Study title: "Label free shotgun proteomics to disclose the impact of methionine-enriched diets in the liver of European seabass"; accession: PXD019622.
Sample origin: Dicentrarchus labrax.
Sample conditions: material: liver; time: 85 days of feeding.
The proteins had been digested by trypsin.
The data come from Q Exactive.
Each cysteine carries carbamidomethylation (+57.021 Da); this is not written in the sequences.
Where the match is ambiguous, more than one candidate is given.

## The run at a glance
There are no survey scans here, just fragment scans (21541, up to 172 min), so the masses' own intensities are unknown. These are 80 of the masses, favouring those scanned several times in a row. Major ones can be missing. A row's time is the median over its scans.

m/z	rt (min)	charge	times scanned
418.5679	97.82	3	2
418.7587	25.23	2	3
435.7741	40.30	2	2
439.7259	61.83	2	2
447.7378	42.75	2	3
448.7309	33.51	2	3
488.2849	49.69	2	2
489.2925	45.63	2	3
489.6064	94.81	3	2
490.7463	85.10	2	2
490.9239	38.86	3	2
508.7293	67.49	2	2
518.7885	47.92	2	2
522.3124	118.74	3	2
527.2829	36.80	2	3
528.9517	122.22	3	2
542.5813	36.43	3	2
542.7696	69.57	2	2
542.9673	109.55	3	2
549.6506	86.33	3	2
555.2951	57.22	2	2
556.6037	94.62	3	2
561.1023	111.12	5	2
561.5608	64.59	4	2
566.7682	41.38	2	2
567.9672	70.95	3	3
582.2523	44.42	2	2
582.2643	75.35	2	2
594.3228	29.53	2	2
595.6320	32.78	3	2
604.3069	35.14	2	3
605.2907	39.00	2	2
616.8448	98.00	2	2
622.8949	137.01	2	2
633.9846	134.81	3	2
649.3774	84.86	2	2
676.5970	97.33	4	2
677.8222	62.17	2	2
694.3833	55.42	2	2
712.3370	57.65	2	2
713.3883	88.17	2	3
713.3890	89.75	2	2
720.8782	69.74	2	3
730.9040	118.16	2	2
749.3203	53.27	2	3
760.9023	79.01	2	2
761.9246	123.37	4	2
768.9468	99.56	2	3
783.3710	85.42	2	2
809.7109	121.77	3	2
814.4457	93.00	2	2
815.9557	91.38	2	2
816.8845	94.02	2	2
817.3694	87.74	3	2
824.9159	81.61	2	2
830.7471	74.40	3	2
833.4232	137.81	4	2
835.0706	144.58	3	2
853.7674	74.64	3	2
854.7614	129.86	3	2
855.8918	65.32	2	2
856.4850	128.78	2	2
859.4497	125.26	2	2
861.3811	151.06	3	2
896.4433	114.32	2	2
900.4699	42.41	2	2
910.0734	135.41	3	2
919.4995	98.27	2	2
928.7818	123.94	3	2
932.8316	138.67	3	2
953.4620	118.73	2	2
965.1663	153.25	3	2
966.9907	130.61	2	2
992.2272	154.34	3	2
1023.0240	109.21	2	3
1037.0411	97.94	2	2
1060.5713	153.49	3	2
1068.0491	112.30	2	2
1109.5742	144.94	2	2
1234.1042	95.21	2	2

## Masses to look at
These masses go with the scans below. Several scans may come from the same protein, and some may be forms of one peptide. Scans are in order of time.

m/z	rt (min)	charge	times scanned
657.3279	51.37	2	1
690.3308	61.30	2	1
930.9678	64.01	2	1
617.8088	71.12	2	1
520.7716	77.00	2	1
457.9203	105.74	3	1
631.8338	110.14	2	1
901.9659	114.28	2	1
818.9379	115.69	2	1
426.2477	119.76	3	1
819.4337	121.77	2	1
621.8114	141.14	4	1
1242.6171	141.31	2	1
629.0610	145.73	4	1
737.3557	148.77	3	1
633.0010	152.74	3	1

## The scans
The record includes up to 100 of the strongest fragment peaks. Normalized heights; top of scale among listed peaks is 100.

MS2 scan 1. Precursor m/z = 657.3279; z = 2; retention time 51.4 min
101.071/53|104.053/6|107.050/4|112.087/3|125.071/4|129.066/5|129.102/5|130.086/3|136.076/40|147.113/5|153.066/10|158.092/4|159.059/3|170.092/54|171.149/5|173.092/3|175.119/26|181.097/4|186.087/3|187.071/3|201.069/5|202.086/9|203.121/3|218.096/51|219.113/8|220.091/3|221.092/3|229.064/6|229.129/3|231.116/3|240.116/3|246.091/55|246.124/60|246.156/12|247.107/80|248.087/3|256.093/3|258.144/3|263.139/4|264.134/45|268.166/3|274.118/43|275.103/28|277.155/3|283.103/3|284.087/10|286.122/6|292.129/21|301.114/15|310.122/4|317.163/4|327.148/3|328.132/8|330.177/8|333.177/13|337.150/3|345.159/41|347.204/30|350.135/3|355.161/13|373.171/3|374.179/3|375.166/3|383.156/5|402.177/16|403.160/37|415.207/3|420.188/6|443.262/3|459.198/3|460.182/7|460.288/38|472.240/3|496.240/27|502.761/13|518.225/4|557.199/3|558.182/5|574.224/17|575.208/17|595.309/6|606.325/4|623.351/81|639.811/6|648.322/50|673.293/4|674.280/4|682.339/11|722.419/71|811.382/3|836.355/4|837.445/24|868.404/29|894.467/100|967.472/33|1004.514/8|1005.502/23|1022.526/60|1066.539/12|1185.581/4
Candidate: QYQGDVYLTAR - high
From: carbonyl reductase (NADPH) (cbr1, A0A1L2DSA5)
Assigned peaks:
894.467 y8
623.351 y5
722.419 y6
1022.526 y9
101.071 a1
648.322 precursor-18^2+
264.134 a2
274.118 b2-18
136.076 imm(Y)
460.288 y4
403.160 b3-17
347.204 y3
275.103 b2-17
175.119 y1
837.445 y7
1005.502 y9-17
292.129 b2
575.208 b5-17
574.224 b5-18
402.177 b3-18
301.114 int. QGD
502.761 y9-18^2+
246.156 y2
330.177 y3-17
1004.514 y9-18
460.182 b4-17
420.188 b3
674.280 b6-17
158.092 y1-17
1185.581 y10
673.293 b6-18
836.355 b7-18
606.325 y5-17
263.139 int. VY
186.087 int. QG
229.129 y2-17
443.262 y4-17
459.198 b4-18
277.155 int. YL
173.092 int. TA
112.087 imm(R-17)

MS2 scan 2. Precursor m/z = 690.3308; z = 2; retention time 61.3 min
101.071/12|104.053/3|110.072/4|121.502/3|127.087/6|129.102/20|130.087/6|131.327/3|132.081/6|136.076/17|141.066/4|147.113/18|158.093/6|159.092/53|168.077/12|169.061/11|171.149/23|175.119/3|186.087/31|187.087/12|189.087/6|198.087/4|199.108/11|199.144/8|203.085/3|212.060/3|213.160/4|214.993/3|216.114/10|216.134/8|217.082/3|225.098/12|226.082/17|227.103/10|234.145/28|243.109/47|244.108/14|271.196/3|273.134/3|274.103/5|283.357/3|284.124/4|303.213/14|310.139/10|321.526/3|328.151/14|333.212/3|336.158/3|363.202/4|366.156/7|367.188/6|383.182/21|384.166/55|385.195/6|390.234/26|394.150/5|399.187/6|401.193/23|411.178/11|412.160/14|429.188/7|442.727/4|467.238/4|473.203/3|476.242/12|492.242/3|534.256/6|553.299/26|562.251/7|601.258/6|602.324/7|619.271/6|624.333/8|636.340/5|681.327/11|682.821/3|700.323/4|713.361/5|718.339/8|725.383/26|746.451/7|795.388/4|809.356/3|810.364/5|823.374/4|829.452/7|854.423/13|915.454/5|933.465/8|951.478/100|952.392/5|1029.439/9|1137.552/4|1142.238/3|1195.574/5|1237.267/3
Candidate: QGGWPETAYGVSK - high
From: carbonyl reductase (NADPH) (cbr1, A0A1L2DSA5)
Assigned peaks:
951.478 y9
159.092 imm(W)
243.109 b3
186.087 b2
234.145 y2
390.234 y4
553.299 y5
725.383 y7
401.193 a4
129.102 y1-18
147.113 y1
226.082 b3-17
136.076 imm(Y)
412.160 b4-17
328.151 int. PET
244.108 int. GW
854.423 y8
101.071 a1
168.077 b2-18
225.098 b3-18
476.242 y9^2+
681.327 precursor-18^2+
411.178 b4-18
169.061 b2-17
199.108 int. PE-28
227.103 int. PE
216.114 int. GW-28
310.139 int. PET-18
1029.439 b10-18
624.333 y6
933.465 y9-18
216.134 y2-18
429.188 b4
562.251 int. PETAY
130.087 y1-17
158.093 a2
619.271 int. PETAYG
399.187 int. PETA
467.238 y9-18^2+
1137.552 y10
809.356 b8-18
336.158 int. TAY
333.212 y3

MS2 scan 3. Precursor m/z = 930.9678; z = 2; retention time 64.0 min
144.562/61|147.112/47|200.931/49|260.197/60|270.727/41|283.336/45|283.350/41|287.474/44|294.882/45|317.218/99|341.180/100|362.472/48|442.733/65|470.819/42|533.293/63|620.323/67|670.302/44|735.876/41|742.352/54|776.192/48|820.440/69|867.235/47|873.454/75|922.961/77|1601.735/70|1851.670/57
Candidate: DVGRGQEAVESLSSEGLK - fairly high
From: carbonyl reductase (NADPH) (cbr1, A0A1L2DSA5)
Assigned peaks:
317.218 y3
873.454 y17^2+
1601.735 b16
820.440 y8
620.323 y6
533.293 y5
260.197 y2
742.352 b7
147.112 y1

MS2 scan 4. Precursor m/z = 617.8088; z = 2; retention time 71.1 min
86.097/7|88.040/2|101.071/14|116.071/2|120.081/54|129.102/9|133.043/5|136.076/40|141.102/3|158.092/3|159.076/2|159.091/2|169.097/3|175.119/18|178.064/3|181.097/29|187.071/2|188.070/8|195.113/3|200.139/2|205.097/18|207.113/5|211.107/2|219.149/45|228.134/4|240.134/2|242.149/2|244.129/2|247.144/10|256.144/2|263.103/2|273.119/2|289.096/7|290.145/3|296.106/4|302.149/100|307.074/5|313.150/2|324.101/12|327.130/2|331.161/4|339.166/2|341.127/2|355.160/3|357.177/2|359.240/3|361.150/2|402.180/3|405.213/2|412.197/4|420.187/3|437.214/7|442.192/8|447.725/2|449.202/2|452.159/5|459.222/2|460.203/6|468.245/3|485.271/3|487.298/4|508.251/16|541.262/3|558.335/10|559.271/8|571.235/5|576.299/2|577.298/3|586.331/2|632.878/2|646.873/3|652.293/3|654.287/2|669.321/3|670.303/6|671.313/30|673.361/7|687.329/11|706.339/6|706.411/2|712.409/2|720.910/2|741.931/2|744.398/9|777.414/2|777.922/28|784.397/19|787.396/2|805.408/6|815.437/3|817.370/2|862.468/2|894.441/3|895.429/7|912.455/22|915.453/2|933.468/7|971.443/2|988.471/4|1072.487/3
Candidate: FVSDKEVQPW - high
From: carbonyl reductase (NADPH) (cbr1, A0A1L2DSA5)
Assigned peaks:
302.149 y2
120.081 imm(F)
219.149 a2
205.097 y1
101.071 imm(Q)
247.144 b2
933.468 b8
805.408 b7
706.339 b6
460.203 int. SDKE
988.471 y8
331.161 int. SDK
412.197 y3-18
577.298 b5
485.271 int. KEVQ
915.453 b8-18
339.166 int. EVQ-18
357.177 int. EVQ
313.150 int. SDK-18
159.091 imm(W)
971.443 y8-17
777.414 a7
88.040 imm(D)
449.202 b4
787.396 b7-18
Probable co-eluting peptide: VQLRPTVRPASSFDPAADAQALR, charge 4, m/z 617.33; its peaks: y1 175.119, b2 228.134, y3 359.240, y4 487.298, y5 558.335, y6 673.361, y7 744.398, y8 815.437

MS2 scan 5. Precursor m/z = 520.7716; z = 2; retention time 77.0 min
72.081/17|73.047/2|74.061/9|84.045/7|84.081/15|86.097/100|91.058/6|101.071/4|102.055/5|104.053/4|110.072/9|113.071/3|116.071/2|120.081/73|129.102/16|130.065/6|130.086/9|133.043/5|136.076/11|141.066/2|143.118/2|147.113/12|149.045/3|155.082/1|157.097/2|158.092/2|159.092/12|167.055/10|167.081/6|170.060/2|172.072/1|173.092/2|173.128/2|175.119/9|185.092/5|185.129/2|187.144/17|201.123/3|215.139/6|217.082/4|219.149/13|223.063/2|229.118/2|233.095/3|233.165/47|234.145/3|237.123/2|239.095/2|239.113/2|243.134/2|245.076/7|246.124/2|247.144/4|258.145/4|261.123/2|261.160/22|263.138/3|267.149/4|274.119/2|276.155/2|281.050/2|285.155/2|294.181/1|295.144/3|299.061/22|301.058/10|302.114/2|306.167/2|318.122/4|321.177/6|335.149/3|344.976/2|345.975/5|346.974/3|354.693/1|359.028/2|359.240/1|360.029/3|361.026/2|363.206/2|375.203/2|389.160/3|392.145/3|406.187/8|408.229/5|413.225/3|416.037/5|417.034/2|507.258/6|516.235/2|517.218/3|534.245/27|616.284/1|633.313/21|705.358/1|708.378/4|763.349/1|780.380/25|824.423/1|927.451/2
Candidate: LFFVQACR - high
From: Caspase-3 (CASP3, A0A8C4H3N6)
Assigned peaks:
86.097 imm(L/I)
120.081 imm(F)
233.165 a2
534.245 y4
780.380 y6
261.160 b2
633.313 y5
72.081 imm(V)
219.149 int. FV-28
175.119 y1
406.187 y3
84.045 imm(Q-17)
133.043 imm(C(cam))
408.229 b3
318.122 y2-17
101.071 imm(Q)
267.149 int. FF-28
247.144 int. FV
517.218 y4-17
335.149 y2
389.160 y3-17
295.144 int. FF
158.092 y1-17
375.203 int. FVQ
927.451 y7
516.235 y4-18
616.284 y5-17
763.349 y6-17

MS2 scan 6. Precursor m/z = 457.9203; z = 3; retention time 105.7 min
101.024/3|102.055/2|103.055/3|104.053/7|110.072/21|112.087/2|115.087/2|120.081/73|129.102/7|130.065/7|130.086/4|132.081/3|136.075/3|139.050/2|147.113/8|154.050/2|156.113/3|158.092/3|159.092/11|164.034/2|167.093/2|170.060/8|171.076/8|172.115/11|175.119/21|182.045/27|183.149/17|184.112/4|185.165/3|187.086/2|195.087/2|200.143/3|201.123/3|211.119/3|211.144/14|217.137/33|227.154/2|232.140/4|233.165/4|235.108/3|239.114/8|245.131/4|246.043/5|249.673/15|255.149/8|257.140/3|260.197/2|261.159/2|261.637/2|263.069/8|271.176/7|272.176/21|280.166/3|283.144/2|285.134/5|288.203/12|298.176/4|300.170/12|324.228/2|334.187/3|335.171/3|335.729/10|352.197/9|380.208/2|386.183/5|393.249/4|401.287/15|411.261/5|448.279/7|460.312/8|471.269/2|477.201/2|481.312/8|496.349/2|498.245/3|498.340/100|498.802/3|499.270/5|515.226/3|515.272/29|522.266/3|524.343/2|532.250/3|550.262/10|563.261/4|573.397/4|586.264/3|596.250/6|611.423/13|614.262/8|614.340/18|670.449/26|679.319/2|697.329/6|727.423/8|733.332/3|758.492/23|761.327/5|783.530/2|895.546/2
Candidate: DM[+15.9949]LTHFLPIIR - high
From: carbonyl reductase (NADPH) (cbr1, A0A1L2DSA5)
Assigned peaks:
498.340 y4
120.081 imm(F)
758.492 y6
175.119 y1
110.072 imm(H)
183.149 int. LP-28
249.673 y4^2+
401.287 y3
211.144 int. LP
611.423 y5
288.203 y2
550.262 b5-64
352.197 int. LTH
263.069 b2
481.312 y4-17
239.114 int. TH
614.262 b5
448.279 y7^2+
271.176 y2-17
104.053 imm(M)
596.250 b5-18
697.329 b6-64
386.183 int. THF
761.327 b6
285.134 int. HF
233.165 int. FL-28
257.140 int. HF-28
334.187 int. LTH-18
586.264 a5
158.092 y1-17
733.332 a6
498.802 y8^2+
211.119 int. TH-28
477.201 b4
112.087 imm(R-17)
895.546 y7
261.159 int. FL
324.228 int. LPI

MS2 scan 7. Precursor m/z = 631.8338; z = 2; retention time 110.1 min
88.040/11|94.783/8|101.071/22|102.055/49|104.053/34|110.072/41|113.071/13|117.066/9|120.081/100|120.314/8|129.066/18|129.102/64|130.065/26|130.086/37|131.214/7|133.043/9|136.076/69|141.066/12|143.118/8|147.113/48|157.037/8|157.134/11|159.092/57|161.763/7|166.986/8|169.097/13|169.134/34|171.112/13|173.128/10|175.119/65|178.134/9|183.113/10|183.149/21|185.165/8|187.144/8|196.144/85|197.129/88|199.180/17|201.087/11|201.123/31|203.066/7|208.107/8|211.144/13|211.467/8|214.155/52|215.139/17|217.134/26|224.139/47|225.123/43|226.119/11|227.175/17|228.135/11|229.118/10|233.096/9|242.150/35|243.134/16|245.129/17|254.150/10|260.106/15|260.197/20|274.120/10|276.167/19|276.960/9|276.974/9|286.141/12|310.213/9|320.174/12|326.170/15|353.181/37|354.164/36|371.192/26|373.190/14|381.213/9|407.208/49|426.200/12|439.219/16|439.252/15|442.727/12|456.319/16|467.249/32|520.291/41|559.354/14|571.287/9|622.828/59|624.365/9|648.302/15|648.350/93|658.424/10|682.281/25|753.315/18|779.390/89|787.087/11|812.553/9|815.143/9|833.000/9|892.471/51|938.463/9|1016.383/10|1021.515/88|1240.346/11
Candidate: QLELMQIMTR - high
From: Caspase-3 (CASP3, A0A8C4H3N6)
Assigned peaks:
648.350 y5
779.390 y6
1021.515 y8
175.119 y1
622.828 precursor-18^2+
214.155 a2
892.471 y7
407.208 y3
102.055 imm(E)
224.139 b2-18
225.123 b2-17
520.291 y4
353.181 b3-18
354.164 b3-17
242.150 b2
104.053 imm(M)
467.249 b4-17
371.192 b3
101.071 a1
276.167 y2
373.190 int. LMQ

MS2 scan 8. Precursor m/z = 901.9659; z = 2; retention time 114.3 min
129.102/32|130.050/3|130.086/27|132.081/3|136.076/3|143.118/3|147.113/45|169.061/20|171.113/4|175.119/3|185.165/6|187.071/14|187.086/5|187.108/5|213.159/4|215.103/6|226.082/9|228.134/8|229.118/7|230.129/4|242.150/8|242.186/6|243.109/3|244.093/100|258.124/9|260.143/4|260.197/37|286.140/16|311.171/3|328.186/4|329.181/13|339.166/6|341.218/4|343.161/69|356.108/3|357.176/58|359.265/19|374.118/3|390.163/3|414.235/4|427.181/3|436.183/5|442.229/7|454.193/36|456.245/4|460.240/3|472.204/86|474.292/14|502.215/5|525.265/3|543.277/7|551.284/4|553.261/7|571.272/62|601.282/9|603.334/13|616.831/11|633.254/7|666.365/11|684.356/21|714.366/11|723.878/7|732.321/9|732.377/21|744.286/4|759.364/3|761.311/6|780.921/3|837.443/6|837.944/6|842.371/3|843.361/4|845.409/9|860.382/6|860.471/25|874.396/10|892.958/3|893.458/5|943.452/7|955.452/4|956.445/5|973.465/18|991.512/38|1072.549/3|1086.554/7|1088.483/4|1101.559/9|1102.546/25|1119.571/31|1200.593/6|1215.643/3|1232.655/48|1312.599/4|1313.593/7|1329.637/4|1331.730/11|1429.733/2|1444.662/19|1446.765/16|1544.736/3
Candidate: [+42.0106]-SGGLDVLQMKEEDVLK - high
From: Small ribosomal subunit protein uS2 (rpsa, K7DWA9)
Assigned peaks:
244.093 b3
472.204 b5
343.161 int. GGLD
571.272 b6
357.176 b4
1232.655 y10
147.113 y1
991.512 y8
260.197 y2
454.193 b5-18
129.102 y1-18
1119.571 y9
130.086 y1-17
1102.546 y9-17
860.471 y7
684.356 b7
732.377 y6
169.061 b2-18
1444.662 b13
359.265 y3
286.140 int. GLD
187.071 b2
474.292 y4
329.181 a4
603.334 y5
666.365 y11^2+
714.366 y6-18
616.831 y10^2+
1331.730 y11
1101.559 y9-18
226.082 b3-18
242.150 int. LQ
228.134 int. GGL
553.261 b6-18
543.277 a6
229.118 int. LD
723.878 y12^2+
943.452 b9
837.944 y15^2+ isotope
242.186 y2-18
185.165 int. VL-28
339.166 b4-18
215.103 int. DV
837.443 y15^2+
1200.593 b11
502.215 int. KEED
893.458 precursor-17^2+
187.108 int. DV-28
328.186 int. LDV
551.284 y9-18^2+
260.143 int. MK
1312.599 b12-17
171.113 int. GL
213.159 int. VL
341.218 int. VLQ
456.245 int. DVLQ
1329.637 b12
374.118 int. EED
143.118 int. GL-28
892.958 precursor-18^2+
130.050 b1
356.108 int. EED-18
1429.733 y12-17

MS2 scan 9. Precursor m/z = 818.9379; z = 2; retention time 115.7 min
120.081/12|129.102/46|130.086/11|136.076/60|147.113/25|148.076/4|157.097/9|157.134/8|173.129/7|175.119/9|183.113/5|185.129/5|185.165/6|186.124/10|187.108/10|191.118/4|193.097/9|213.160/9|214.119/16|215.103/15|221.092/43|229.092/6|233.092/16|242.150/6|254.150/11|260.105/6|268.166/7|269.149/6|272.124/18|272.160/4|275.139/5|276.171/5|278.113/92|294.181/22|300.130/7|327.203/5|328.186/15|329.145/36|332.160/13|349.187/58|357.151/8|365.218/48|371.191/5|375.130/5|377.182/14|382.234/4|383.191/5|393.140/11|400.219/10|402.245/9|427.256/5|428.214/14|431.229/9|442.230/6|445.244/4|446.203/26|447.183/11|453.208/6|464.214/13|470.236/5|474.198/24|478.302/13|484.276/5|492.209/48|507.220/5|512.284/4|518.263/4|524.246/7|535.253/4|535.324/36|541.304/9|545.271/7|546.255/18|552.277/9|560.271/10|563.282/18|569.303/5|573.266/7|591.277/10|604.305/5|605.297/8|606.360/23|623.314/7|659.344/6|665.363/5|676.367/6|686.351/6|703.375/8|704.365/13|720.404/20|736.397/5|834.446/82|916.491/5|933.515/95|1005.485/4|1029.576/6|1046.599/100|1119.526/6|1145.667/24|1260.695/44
Candidate: YGGVDVLVNNAGIAFK - high
From: carbonyl reductase (NADPH) (cbr1, A0A1L2DSA5)
Assigned peaks:
1046.599 y10
933.515 y9
278.113 b3
834.446 y8
136.076 imm(Y)
349.187 a4
492.209 b5
365.218 y3
129.102 y1-18
1260.695 y12
221.092 b2
329.145 int. GGVD
535.324 y5
147.113 y1
1145.667 y11
474.198 b5-18
606.360 y6
294.181 y2
720.404 y7
563.282 a6
272.124 int. GVD
214.119 int. VN
215.103 int. VD
328.186 int. DVL
377.182 b4
704.365 b7
464.214 a5
478.302 y4
120.081 imm(F)
130.086 y1-17
186.124 int. VN-28
591.277 b6
187.108 int. VD-28
213.160 int. VL
157.097 int. GV
193.097 a2
703.375 y7-17
157.134 int. IA-28
357.151 int. NNAG
300.130 int. NNA
573.266 b6-18
242.150 int. AGI
185.165 int. VL-28
1029.576 y10-17
229.092 int. NN
676.367 a7
260.105 b3-18
686.351 b7-18
185.129 int. IA
327.203 int. LVN
276.171 y2-18
916.491 y9-17
371.191 int. GVDV
427.256 int. VDVL

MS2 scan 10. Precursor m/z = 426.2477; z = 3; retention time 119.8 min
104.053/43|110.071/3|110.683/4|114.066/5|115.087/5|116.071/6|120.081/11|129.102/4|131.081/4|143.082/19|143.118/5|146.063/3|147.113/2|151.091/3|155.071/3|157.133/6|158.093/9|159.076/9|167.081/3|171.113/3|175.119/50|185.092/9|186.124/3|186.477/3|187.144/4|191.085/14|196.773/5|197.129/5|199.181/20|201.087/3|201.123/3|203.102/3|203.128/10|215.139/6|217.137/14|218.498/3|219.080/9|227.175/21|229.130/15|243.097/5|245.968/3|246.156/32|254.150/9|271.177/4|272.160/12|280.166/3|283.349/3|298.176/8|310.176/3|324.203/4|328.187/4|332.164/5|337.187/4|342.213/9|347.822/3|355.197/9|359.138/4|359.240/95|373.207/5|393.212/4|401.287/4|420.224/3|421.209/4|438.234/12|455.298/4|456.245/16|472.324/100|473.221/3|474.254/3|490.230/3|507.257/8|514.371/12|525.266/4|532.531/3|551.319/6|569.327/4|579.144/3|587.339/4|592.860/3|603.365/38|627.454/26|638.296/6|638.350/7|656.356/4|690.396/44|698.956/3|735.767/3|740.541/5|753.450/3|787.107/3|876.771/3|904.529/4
Candidate: TGLTTLSMILAR - high
From: carbonyl reductase (NADPH) (cbr1, A0A1L2DSA5)
Assigned peaks:
472.324 y4
359.240 y3
175.119 y1
690.396 y6
104.053 imm(M)
603.365 y5
246.156 y2
227.175 int. IL
199.181 int. IL-28
456.245 b5-18
229.130 y2-17
191.085 int. SM-28
272.160 b3
342.213 y3-17
219.080 int. SM
355.197 b4-18
159.076 b2
185.092 int. TT-18
158.093 y1-17
254.150 b3-18
551.319 y10-17^2+
215.139 int. LT
332.164 int. LSM
373.207 b4
197.129 int. LT-18
143.118 int. GL-28
569.327 b6-18
455.298 y4-17
337.187 y6-17^2+
131.081 a2
587.339 b6
187.144 int. LT-28
656.356 b7-18
904.529 y8
201.123 int. LS
474.254 b5
171.113 int. GL
203.102 int. TT

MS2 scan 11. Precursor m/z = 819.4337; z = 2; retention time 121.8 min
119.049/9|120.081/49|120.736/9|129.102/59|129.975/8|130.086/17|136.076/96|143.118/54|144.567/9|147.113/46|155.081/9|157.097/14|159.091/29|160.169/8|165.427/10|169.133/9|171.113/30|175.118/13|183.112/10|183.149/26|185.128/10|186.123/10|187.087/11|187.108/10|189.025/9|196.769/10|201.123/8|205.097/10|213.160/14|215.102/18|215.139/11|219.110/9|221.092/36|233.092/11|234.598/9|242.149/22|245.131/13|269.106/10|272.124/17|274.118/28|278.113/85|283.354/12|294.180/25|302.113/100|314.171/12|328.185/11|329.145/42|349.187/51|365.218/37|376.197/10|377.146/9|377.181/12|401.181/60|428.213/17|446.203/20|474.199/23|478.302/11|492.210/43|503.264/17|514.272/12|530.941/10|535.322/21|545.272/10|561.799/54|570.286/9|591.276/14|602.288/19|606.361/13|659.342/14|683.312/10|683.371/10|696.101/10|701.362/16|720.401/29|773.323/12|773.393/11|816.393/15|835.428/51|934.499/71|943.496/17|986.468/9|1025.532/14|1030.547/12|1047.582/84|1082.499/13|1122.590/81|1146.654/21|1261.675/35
Relative to scan 9, this peptide measures about 0.99 Da heavier. Recurring here: scan 9's b6, y1, y2, y3, y4, y5, y6 and y7. Moved by the same mass: that scan's y8 to 835.428, y9 to 934.499, y10 to 1047.582, y11 to 1146.654, y12 to 1261.675.
Candidate: YGGVDVLVN[+0.9840]NAGIAFK - fairly high
From: carbonyl reductase (NADPH) (cbr1, A0A1L2DSA5)
Assigned peaks:
136.076 imm(Y)
278.113 b3
1047.582 y10
934.499 y9
129.102 y1-18
835.428 y8
349.187 a4
120.081 imm(F)
147.113 y1
492.210 b5
329.145 int. VN[+0.9840]N
365.218 y3
221.092 b2
1261.675 y12
720.401 y7
294.180 y2
474.199 b5-18
242.149 int. AGI
1146.654 y11
535.322 y5
130.086 y1-17
272.124 int. GVD
591.276 b6
606.361 y6
377.181 b4
314.171 int. VDV
1030.547 y10-17
328.185 int. DVL
478.302 y4

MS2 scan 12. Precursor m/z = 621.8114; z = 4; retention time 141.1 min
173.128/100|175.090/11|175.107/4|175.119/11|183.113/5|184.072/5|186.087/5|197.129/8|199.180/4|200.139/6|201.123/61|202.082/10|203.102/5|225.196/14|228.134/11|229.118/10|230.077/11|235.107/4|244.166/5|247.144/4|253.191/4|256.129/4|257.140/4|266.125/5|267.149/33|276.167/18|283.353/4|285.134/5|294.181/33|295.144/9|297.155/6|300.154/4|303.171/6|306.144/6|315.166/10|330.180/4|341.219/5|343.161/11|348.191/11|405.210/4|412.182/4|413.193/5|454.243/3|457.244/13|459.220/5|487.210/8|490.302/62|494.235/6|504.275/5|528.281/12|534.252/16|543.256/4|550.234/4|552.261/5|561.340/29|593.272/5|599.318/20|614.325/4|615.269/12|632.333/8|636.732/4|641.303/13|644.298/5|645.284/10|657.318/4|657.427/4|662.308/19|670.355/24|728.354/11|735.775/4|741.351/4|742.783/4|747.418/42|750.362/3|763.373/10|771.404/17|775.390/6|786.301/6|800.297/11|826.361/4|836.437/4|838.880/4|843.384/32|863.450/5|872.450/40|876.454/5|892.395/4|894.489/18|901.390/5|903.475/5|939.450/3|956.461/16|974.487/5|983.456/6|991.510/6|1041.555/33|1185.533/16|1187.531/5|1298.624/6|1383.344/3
Candidate: AMFHQLDINDLNSITTAAAYFK - high
From: carbonyl reductase (NADPH) (cbr1, A0A1L2DSA5)
Assigned peaks:
872.450 y8
294.181 y2
843.384 b7
670.355 y6
599.318 y5
771.404 y7
956.461 b8
1185.533 b10
457.244 y3
641.303 b11-17^2+
528.281 y4
615.269 b5
728.354 b6
343.161 int. DIN
175.090 a2
315.166 int. LNS
487.210 b4
1298.624 b11
494.235 int. HQLD
306.144 int. AAY
297.155 int. LNS-18
593.272 b10^2+
413.193 b7-18^2+
459.220 a4
256.129 y4-17^2+
741.351 b13-18^2+
826.361 b7-17
235.107 b4-18^2+
Probable co-eluting peptide: TVFFWAPVFK, charge 2, m/z 621.34; its peaks: b2 201.123, b3 348.191, y4 490.302, y5 561.340, y6 747.418, y7 894.489, y8 1041.555

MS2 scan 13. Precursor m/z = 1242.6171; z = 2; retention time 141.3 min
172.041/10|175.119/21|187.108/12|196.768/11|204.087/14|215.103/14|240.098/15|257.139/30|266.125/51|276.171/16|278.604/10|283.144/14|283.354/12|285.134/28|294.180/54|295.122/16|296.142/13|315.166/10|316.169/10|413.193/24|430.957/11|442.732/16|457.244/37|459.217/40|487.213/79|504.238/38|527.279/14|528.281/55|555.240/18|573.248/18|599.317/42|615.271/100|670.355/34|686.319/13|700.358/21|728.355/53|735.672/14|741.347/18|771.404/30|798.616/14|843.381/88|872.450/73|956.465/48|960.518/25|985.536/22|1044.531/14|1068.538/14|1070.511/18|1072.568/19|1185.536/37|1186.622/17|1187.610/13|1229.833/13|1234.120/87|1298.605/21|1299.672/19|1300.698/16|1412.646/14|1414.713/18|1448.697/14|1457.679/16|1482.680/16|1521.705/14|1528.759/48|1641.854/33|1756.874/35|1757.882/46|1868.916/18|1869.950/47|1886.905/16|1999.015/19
Same neutral mass as scan 12, in a different charge state and at about the same time. The peaks in common include scan 12's b11, y2, y3, y4, y5, y6, y7 and y8.
Candidate: AMFHQLDINDLNSITTAAAYFK - high
From: carbonyl reductase (NADPH) (cbr1, A0A1L2DSA5)
Assigned peaks:
615.271 b5
843.381 b7
487.213 b4
872.450 y8
528.281 y4
294.180 y2
728.355 b6
266.125 int. HQ
1528.759 y14
956.465 b8
1869.950 y17
1757.882 y16 isotope
599.317 y5
459.217 a4
1185.536 b10
457.244 y3
1756.874 y16
670.355 y6
1641.854 y15
257.139 int. FH-28
771.404 y7
285.134 int. FH
413.193 int. FHQ
985.536 y9
700.358 a6
1298.605 b11
1072.568 y10
741.347 b13-18^2+
1414.713 y13
1070.511 b9
1186.622 y11
276.171 y2-18
1482.680 b13-17
1412.646 b12
315.166 int. LNS

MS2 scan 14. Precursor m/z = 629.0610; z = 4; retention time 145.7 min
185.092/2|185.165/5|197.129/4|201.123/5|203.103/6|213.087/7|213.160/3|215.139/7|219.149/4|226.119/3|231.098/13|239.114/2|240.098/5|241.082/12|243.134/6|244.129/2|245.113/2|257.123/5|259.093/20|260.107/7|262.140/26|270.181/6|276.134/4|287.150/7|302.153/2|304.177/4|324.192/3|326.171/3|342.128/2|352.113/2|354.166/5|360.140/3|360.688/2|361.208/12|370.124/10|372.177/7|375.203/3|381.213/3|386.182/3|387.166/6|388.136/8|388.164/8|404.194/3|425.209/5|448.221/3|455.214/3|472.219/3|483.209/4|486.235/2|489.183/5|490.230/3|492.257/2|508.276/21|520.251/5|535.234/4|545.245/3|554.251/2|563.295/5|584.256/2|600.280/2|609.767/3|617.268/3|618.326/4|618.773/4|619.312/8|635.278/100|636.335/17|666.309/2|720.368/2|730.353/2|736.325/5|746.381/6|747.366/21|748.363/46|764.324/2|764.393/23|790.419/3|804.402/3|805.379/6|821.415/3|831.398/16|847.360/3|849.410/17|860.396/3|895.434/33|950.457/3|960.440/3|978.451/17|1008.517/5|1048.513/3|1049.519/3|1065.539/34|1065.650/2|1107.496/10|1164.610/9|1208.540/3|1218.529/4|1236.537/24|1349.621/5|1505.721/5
Candidate: FRSEDITEEELVGLMQQFVDK - high
From: carbonyl reductase (NADPH) (cbr1, A0A1L2DSA5)
Assigned peaks:
635.278 b5
748.363 b6
1065.539 y9
895.434 y7
262.140 y2
1236.537 b10
764.393 y6
747.366 y6-17
508.276 y4
259.093 int. EE
978.451 b8
636.335 y5
849.410 b7
831.398 b7-18
231.098 int. TE
241.082 int. EE-18
361.208 y3
370.124 int. EEE-18
1107.496 b9
1164.610 y10
619.312 y5-17
388.164 int. MQQ
388.136 int. EEE
215.139 int. IT
372.177 int. EEL
260.107 int. MQ
213.087 int. TE-18
287.150 b2-17
203.103 int. TE-28
746.381 y6-18
243.134 int. EL
270.181 int. LVG
489.183 int. TEEE
1349.621 b11
354.166 int. EEL-18
520.251 b4
425.209 b7^2+
1505.721 b13
185.165 int. LV-28
1008.517 y8
257.123 int. QQ
618.326 y5-18
618.773 b10^2+
197.129 int. IT-18
276.134 int. QF
535.234 int. MQQF
1218.529 b10-18
304.177 b2
213.160 int. LV
1208.540 a10
609.767 b10-18^2+
375.203 int. QFV
950.457 a8
360.140 int. TEE
1049.519 y9-17 isotope
545.245 b9-18^2+
821.415 a7
617.268 b5-18
448.221 y7^2+
490.230 int. QFVD
1048.513 y9-17
960.440 b8-18
404.194 int. QQF
245.113 y2-17
666.309 b11-18^2+
244.129 y2-18
730.353 b6-18
554.251 b9^2+
342.128 int. TEE-18
492.257 a4
302.153 int. GLM
720.368 a6

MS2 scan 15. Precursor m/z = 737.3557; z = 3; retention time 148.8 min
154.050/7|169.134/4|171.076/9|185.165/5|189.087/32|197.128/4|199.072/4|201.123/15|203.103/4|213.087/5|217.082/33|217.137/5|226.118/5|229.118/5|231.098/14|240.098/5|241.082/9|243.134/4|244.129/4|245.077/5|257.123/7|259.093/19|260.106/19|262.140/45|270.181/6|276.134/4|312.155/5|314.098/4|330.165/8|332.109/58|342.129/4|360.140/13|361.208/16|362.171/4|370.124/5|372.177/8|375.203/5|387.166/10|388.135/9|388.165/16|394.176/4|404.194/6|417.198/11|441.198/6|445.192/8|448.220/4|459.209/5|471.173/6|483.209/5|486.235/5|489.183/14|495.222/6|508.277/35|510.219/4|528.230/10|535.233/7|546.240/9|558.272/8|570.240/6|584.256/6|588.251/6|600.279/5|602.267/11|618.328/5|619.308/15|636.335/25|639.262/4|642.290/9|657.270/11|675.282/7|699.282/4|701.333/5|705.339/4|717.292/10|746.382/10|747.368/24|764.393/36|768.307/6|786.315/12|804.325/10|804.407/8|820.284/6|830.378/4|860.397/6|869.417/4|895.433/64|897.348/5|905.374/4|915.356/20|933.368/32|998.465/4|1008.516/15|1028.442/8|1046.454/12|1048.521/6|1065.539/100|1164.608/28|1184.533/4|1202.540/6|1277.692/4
Relative to scan 14, the neutral mass is about 303.17 Da lighter. The peaks in common include scan 14's y4, y5, y6, y7, y7^2+, y8, y9 and y10. Moved by the same mass: scan 14's b4 to 217.082 (b2 here), b5 to 332.109 (b3 here), b6 to 445.192 (b4 here), b7 to 546.240 (b5 here), b8 to 675.282 (b6 here).
Candidate: SEDITEEELVGLMQQFVDK - high
From: carbonyl reductase (NADPH) (cbr1, A0A1L2DSA5)
Assigned peaks:
1065.539 y9
895.433 y7
332.109 b3
262.140 y2
764.393 y6
508.277 y4
217.082 b2
189.087 a2
933.368 b8
1164.608 y10
636.335 y5
747.368 y6-17
915.356 b8-18
259.093 int. EE
260.106 int. MQ
388.165 int. MQQ
361.208 y3
1008.516 y8
619.308 y5-17
201.123 int. DI-28
489.183 int. TEEE
231.098 int. TE
360.140 int. TEE
1046.454 b9
786.315 b7-18
657.270 b6-18
417.198 a4
804.325 b7
746.382 y6-18
528.230 b5-18
546.240 b5
241.082 int. EE-18
388.135 int. EEE
1028.442 b9-18
372.177 int. EEL
445.192 b4
330.165 int. DIT
257.123 int. QQ
675.282 b6
535.233 int. MQQF
270.181 int. LVG
1048.521 y9-17
1202.540 b11
404.194 int. QQF
213.087 int. TE-18
245.077 int. ED
370.124 int. EEE-18
375.203 int. QFV
312.155 int. DIT-18
618.328 y5-18
459.209 int. EDIT
229.118 int. DI
342.129 int. TEE-18
314.098 b3-18
1277.692 y11
244.129 y2-18
448.220 y7^2+
362.171 int. FVD
1184.533 b11-18
203.103 int. TE-28
276.134 int. QF
199.072 b2-18
905.374 a8
243.134 int. EL

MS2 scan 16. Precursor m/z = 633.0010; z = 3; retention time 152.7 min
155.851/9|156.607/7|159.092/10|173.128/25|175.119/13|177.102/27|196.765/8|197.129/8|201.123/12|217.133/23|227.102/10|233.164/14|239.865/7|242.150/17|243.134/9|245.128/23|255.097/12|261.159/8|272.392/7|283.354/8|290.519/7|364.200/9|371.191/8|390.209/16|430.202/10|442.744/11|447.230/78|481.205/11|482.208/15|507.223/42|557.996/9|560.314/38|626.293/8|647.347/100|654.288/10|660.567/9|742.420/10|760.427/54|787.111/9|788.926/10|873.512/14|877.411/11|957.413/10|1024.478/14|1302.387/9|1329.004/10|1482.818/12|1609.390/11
Candidate: AGLEPFFDFILSIGNTR - high
From: PDZ GRASP-type domain-containing protein (LOC127369336, A0A8C4EF19)
Assigned peaks:
647.347 y6
447.230 y4
760.427 y7
507.223 int. PFFD
560.314 y5
173.128 int. LS-28
245.128 int. PF
217.133 int. PF-28
242.150 b3
390.209 y3
873.512 y8
1024.478 b9
233.164 int. FI-28
175.119 y1
201.123 int. LS
877.411 b8
430.202 y4-17
227.102 int. EP
742.420 y7-18
654.288 int. PFFDF
243.134 int. LE
371.191 b4
261.159 int. FI

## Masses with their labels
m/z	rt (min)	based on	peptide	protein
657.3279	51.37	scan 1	QYQGDVYLTAR	cbr1
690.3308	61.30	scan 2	QGGWPETAYGVSK	cbr1
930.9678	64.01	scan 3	DVGRGQEAVESLSSEGLK	cbr1
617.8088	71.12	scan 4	FVSDKEVQPW	cbr1
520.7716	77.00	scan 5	LFFVQACR	CASP3
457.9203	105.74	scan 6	DM[+15.9949]LTHFLPIIR	cbr1
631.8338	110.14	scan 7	QLELMQIMTR	CASP3
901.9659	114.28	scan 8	[+42.0106]-SGGLDVLQMKEEDVLK	rpsa
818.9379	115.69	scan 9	YGGVDVLVNNAGIAFK	cbr1
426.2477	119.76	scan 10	TGLTTLSMILAR	cbr1
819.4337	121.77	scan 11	YGGVDVLVN[+0.9840]NAGIAFK	cbr1
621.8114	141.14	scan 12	AMFHQLDINDLNSITTAAAYFK	cbr1
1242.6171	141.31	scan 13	AMFHQLDINDLNSITTAAAYFK	cbr1
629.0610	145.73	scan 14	FRSEDITEEELVGLMQQFVDK	cbr1
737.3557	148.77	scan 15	SEDITEEELVGLMQQFVDK	cbr1
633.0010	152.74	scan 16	AGLEPFFDFILSIGNTR	PDZ GRASP-type domain-containing protein (A0A8C4EF19)

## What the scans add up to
- Scans 1, 2, 3, 4, 6, 9, 10, 11, 12, 13, 14 and 15: 10 peptides of carbonyl reductase (NADPH) (cbr1, A0A1L2DSA5). These scans cover residues 26-76, 79-94, 118-128, 156-176, 184-208 and 266-275 of its 275 residues.
- Scans 5 and 7: 2 peptides of Caspase-3 (CASP3, A0A8C4H3N6). These scans cover residues 174-181 and 247-256 of its 295 residues.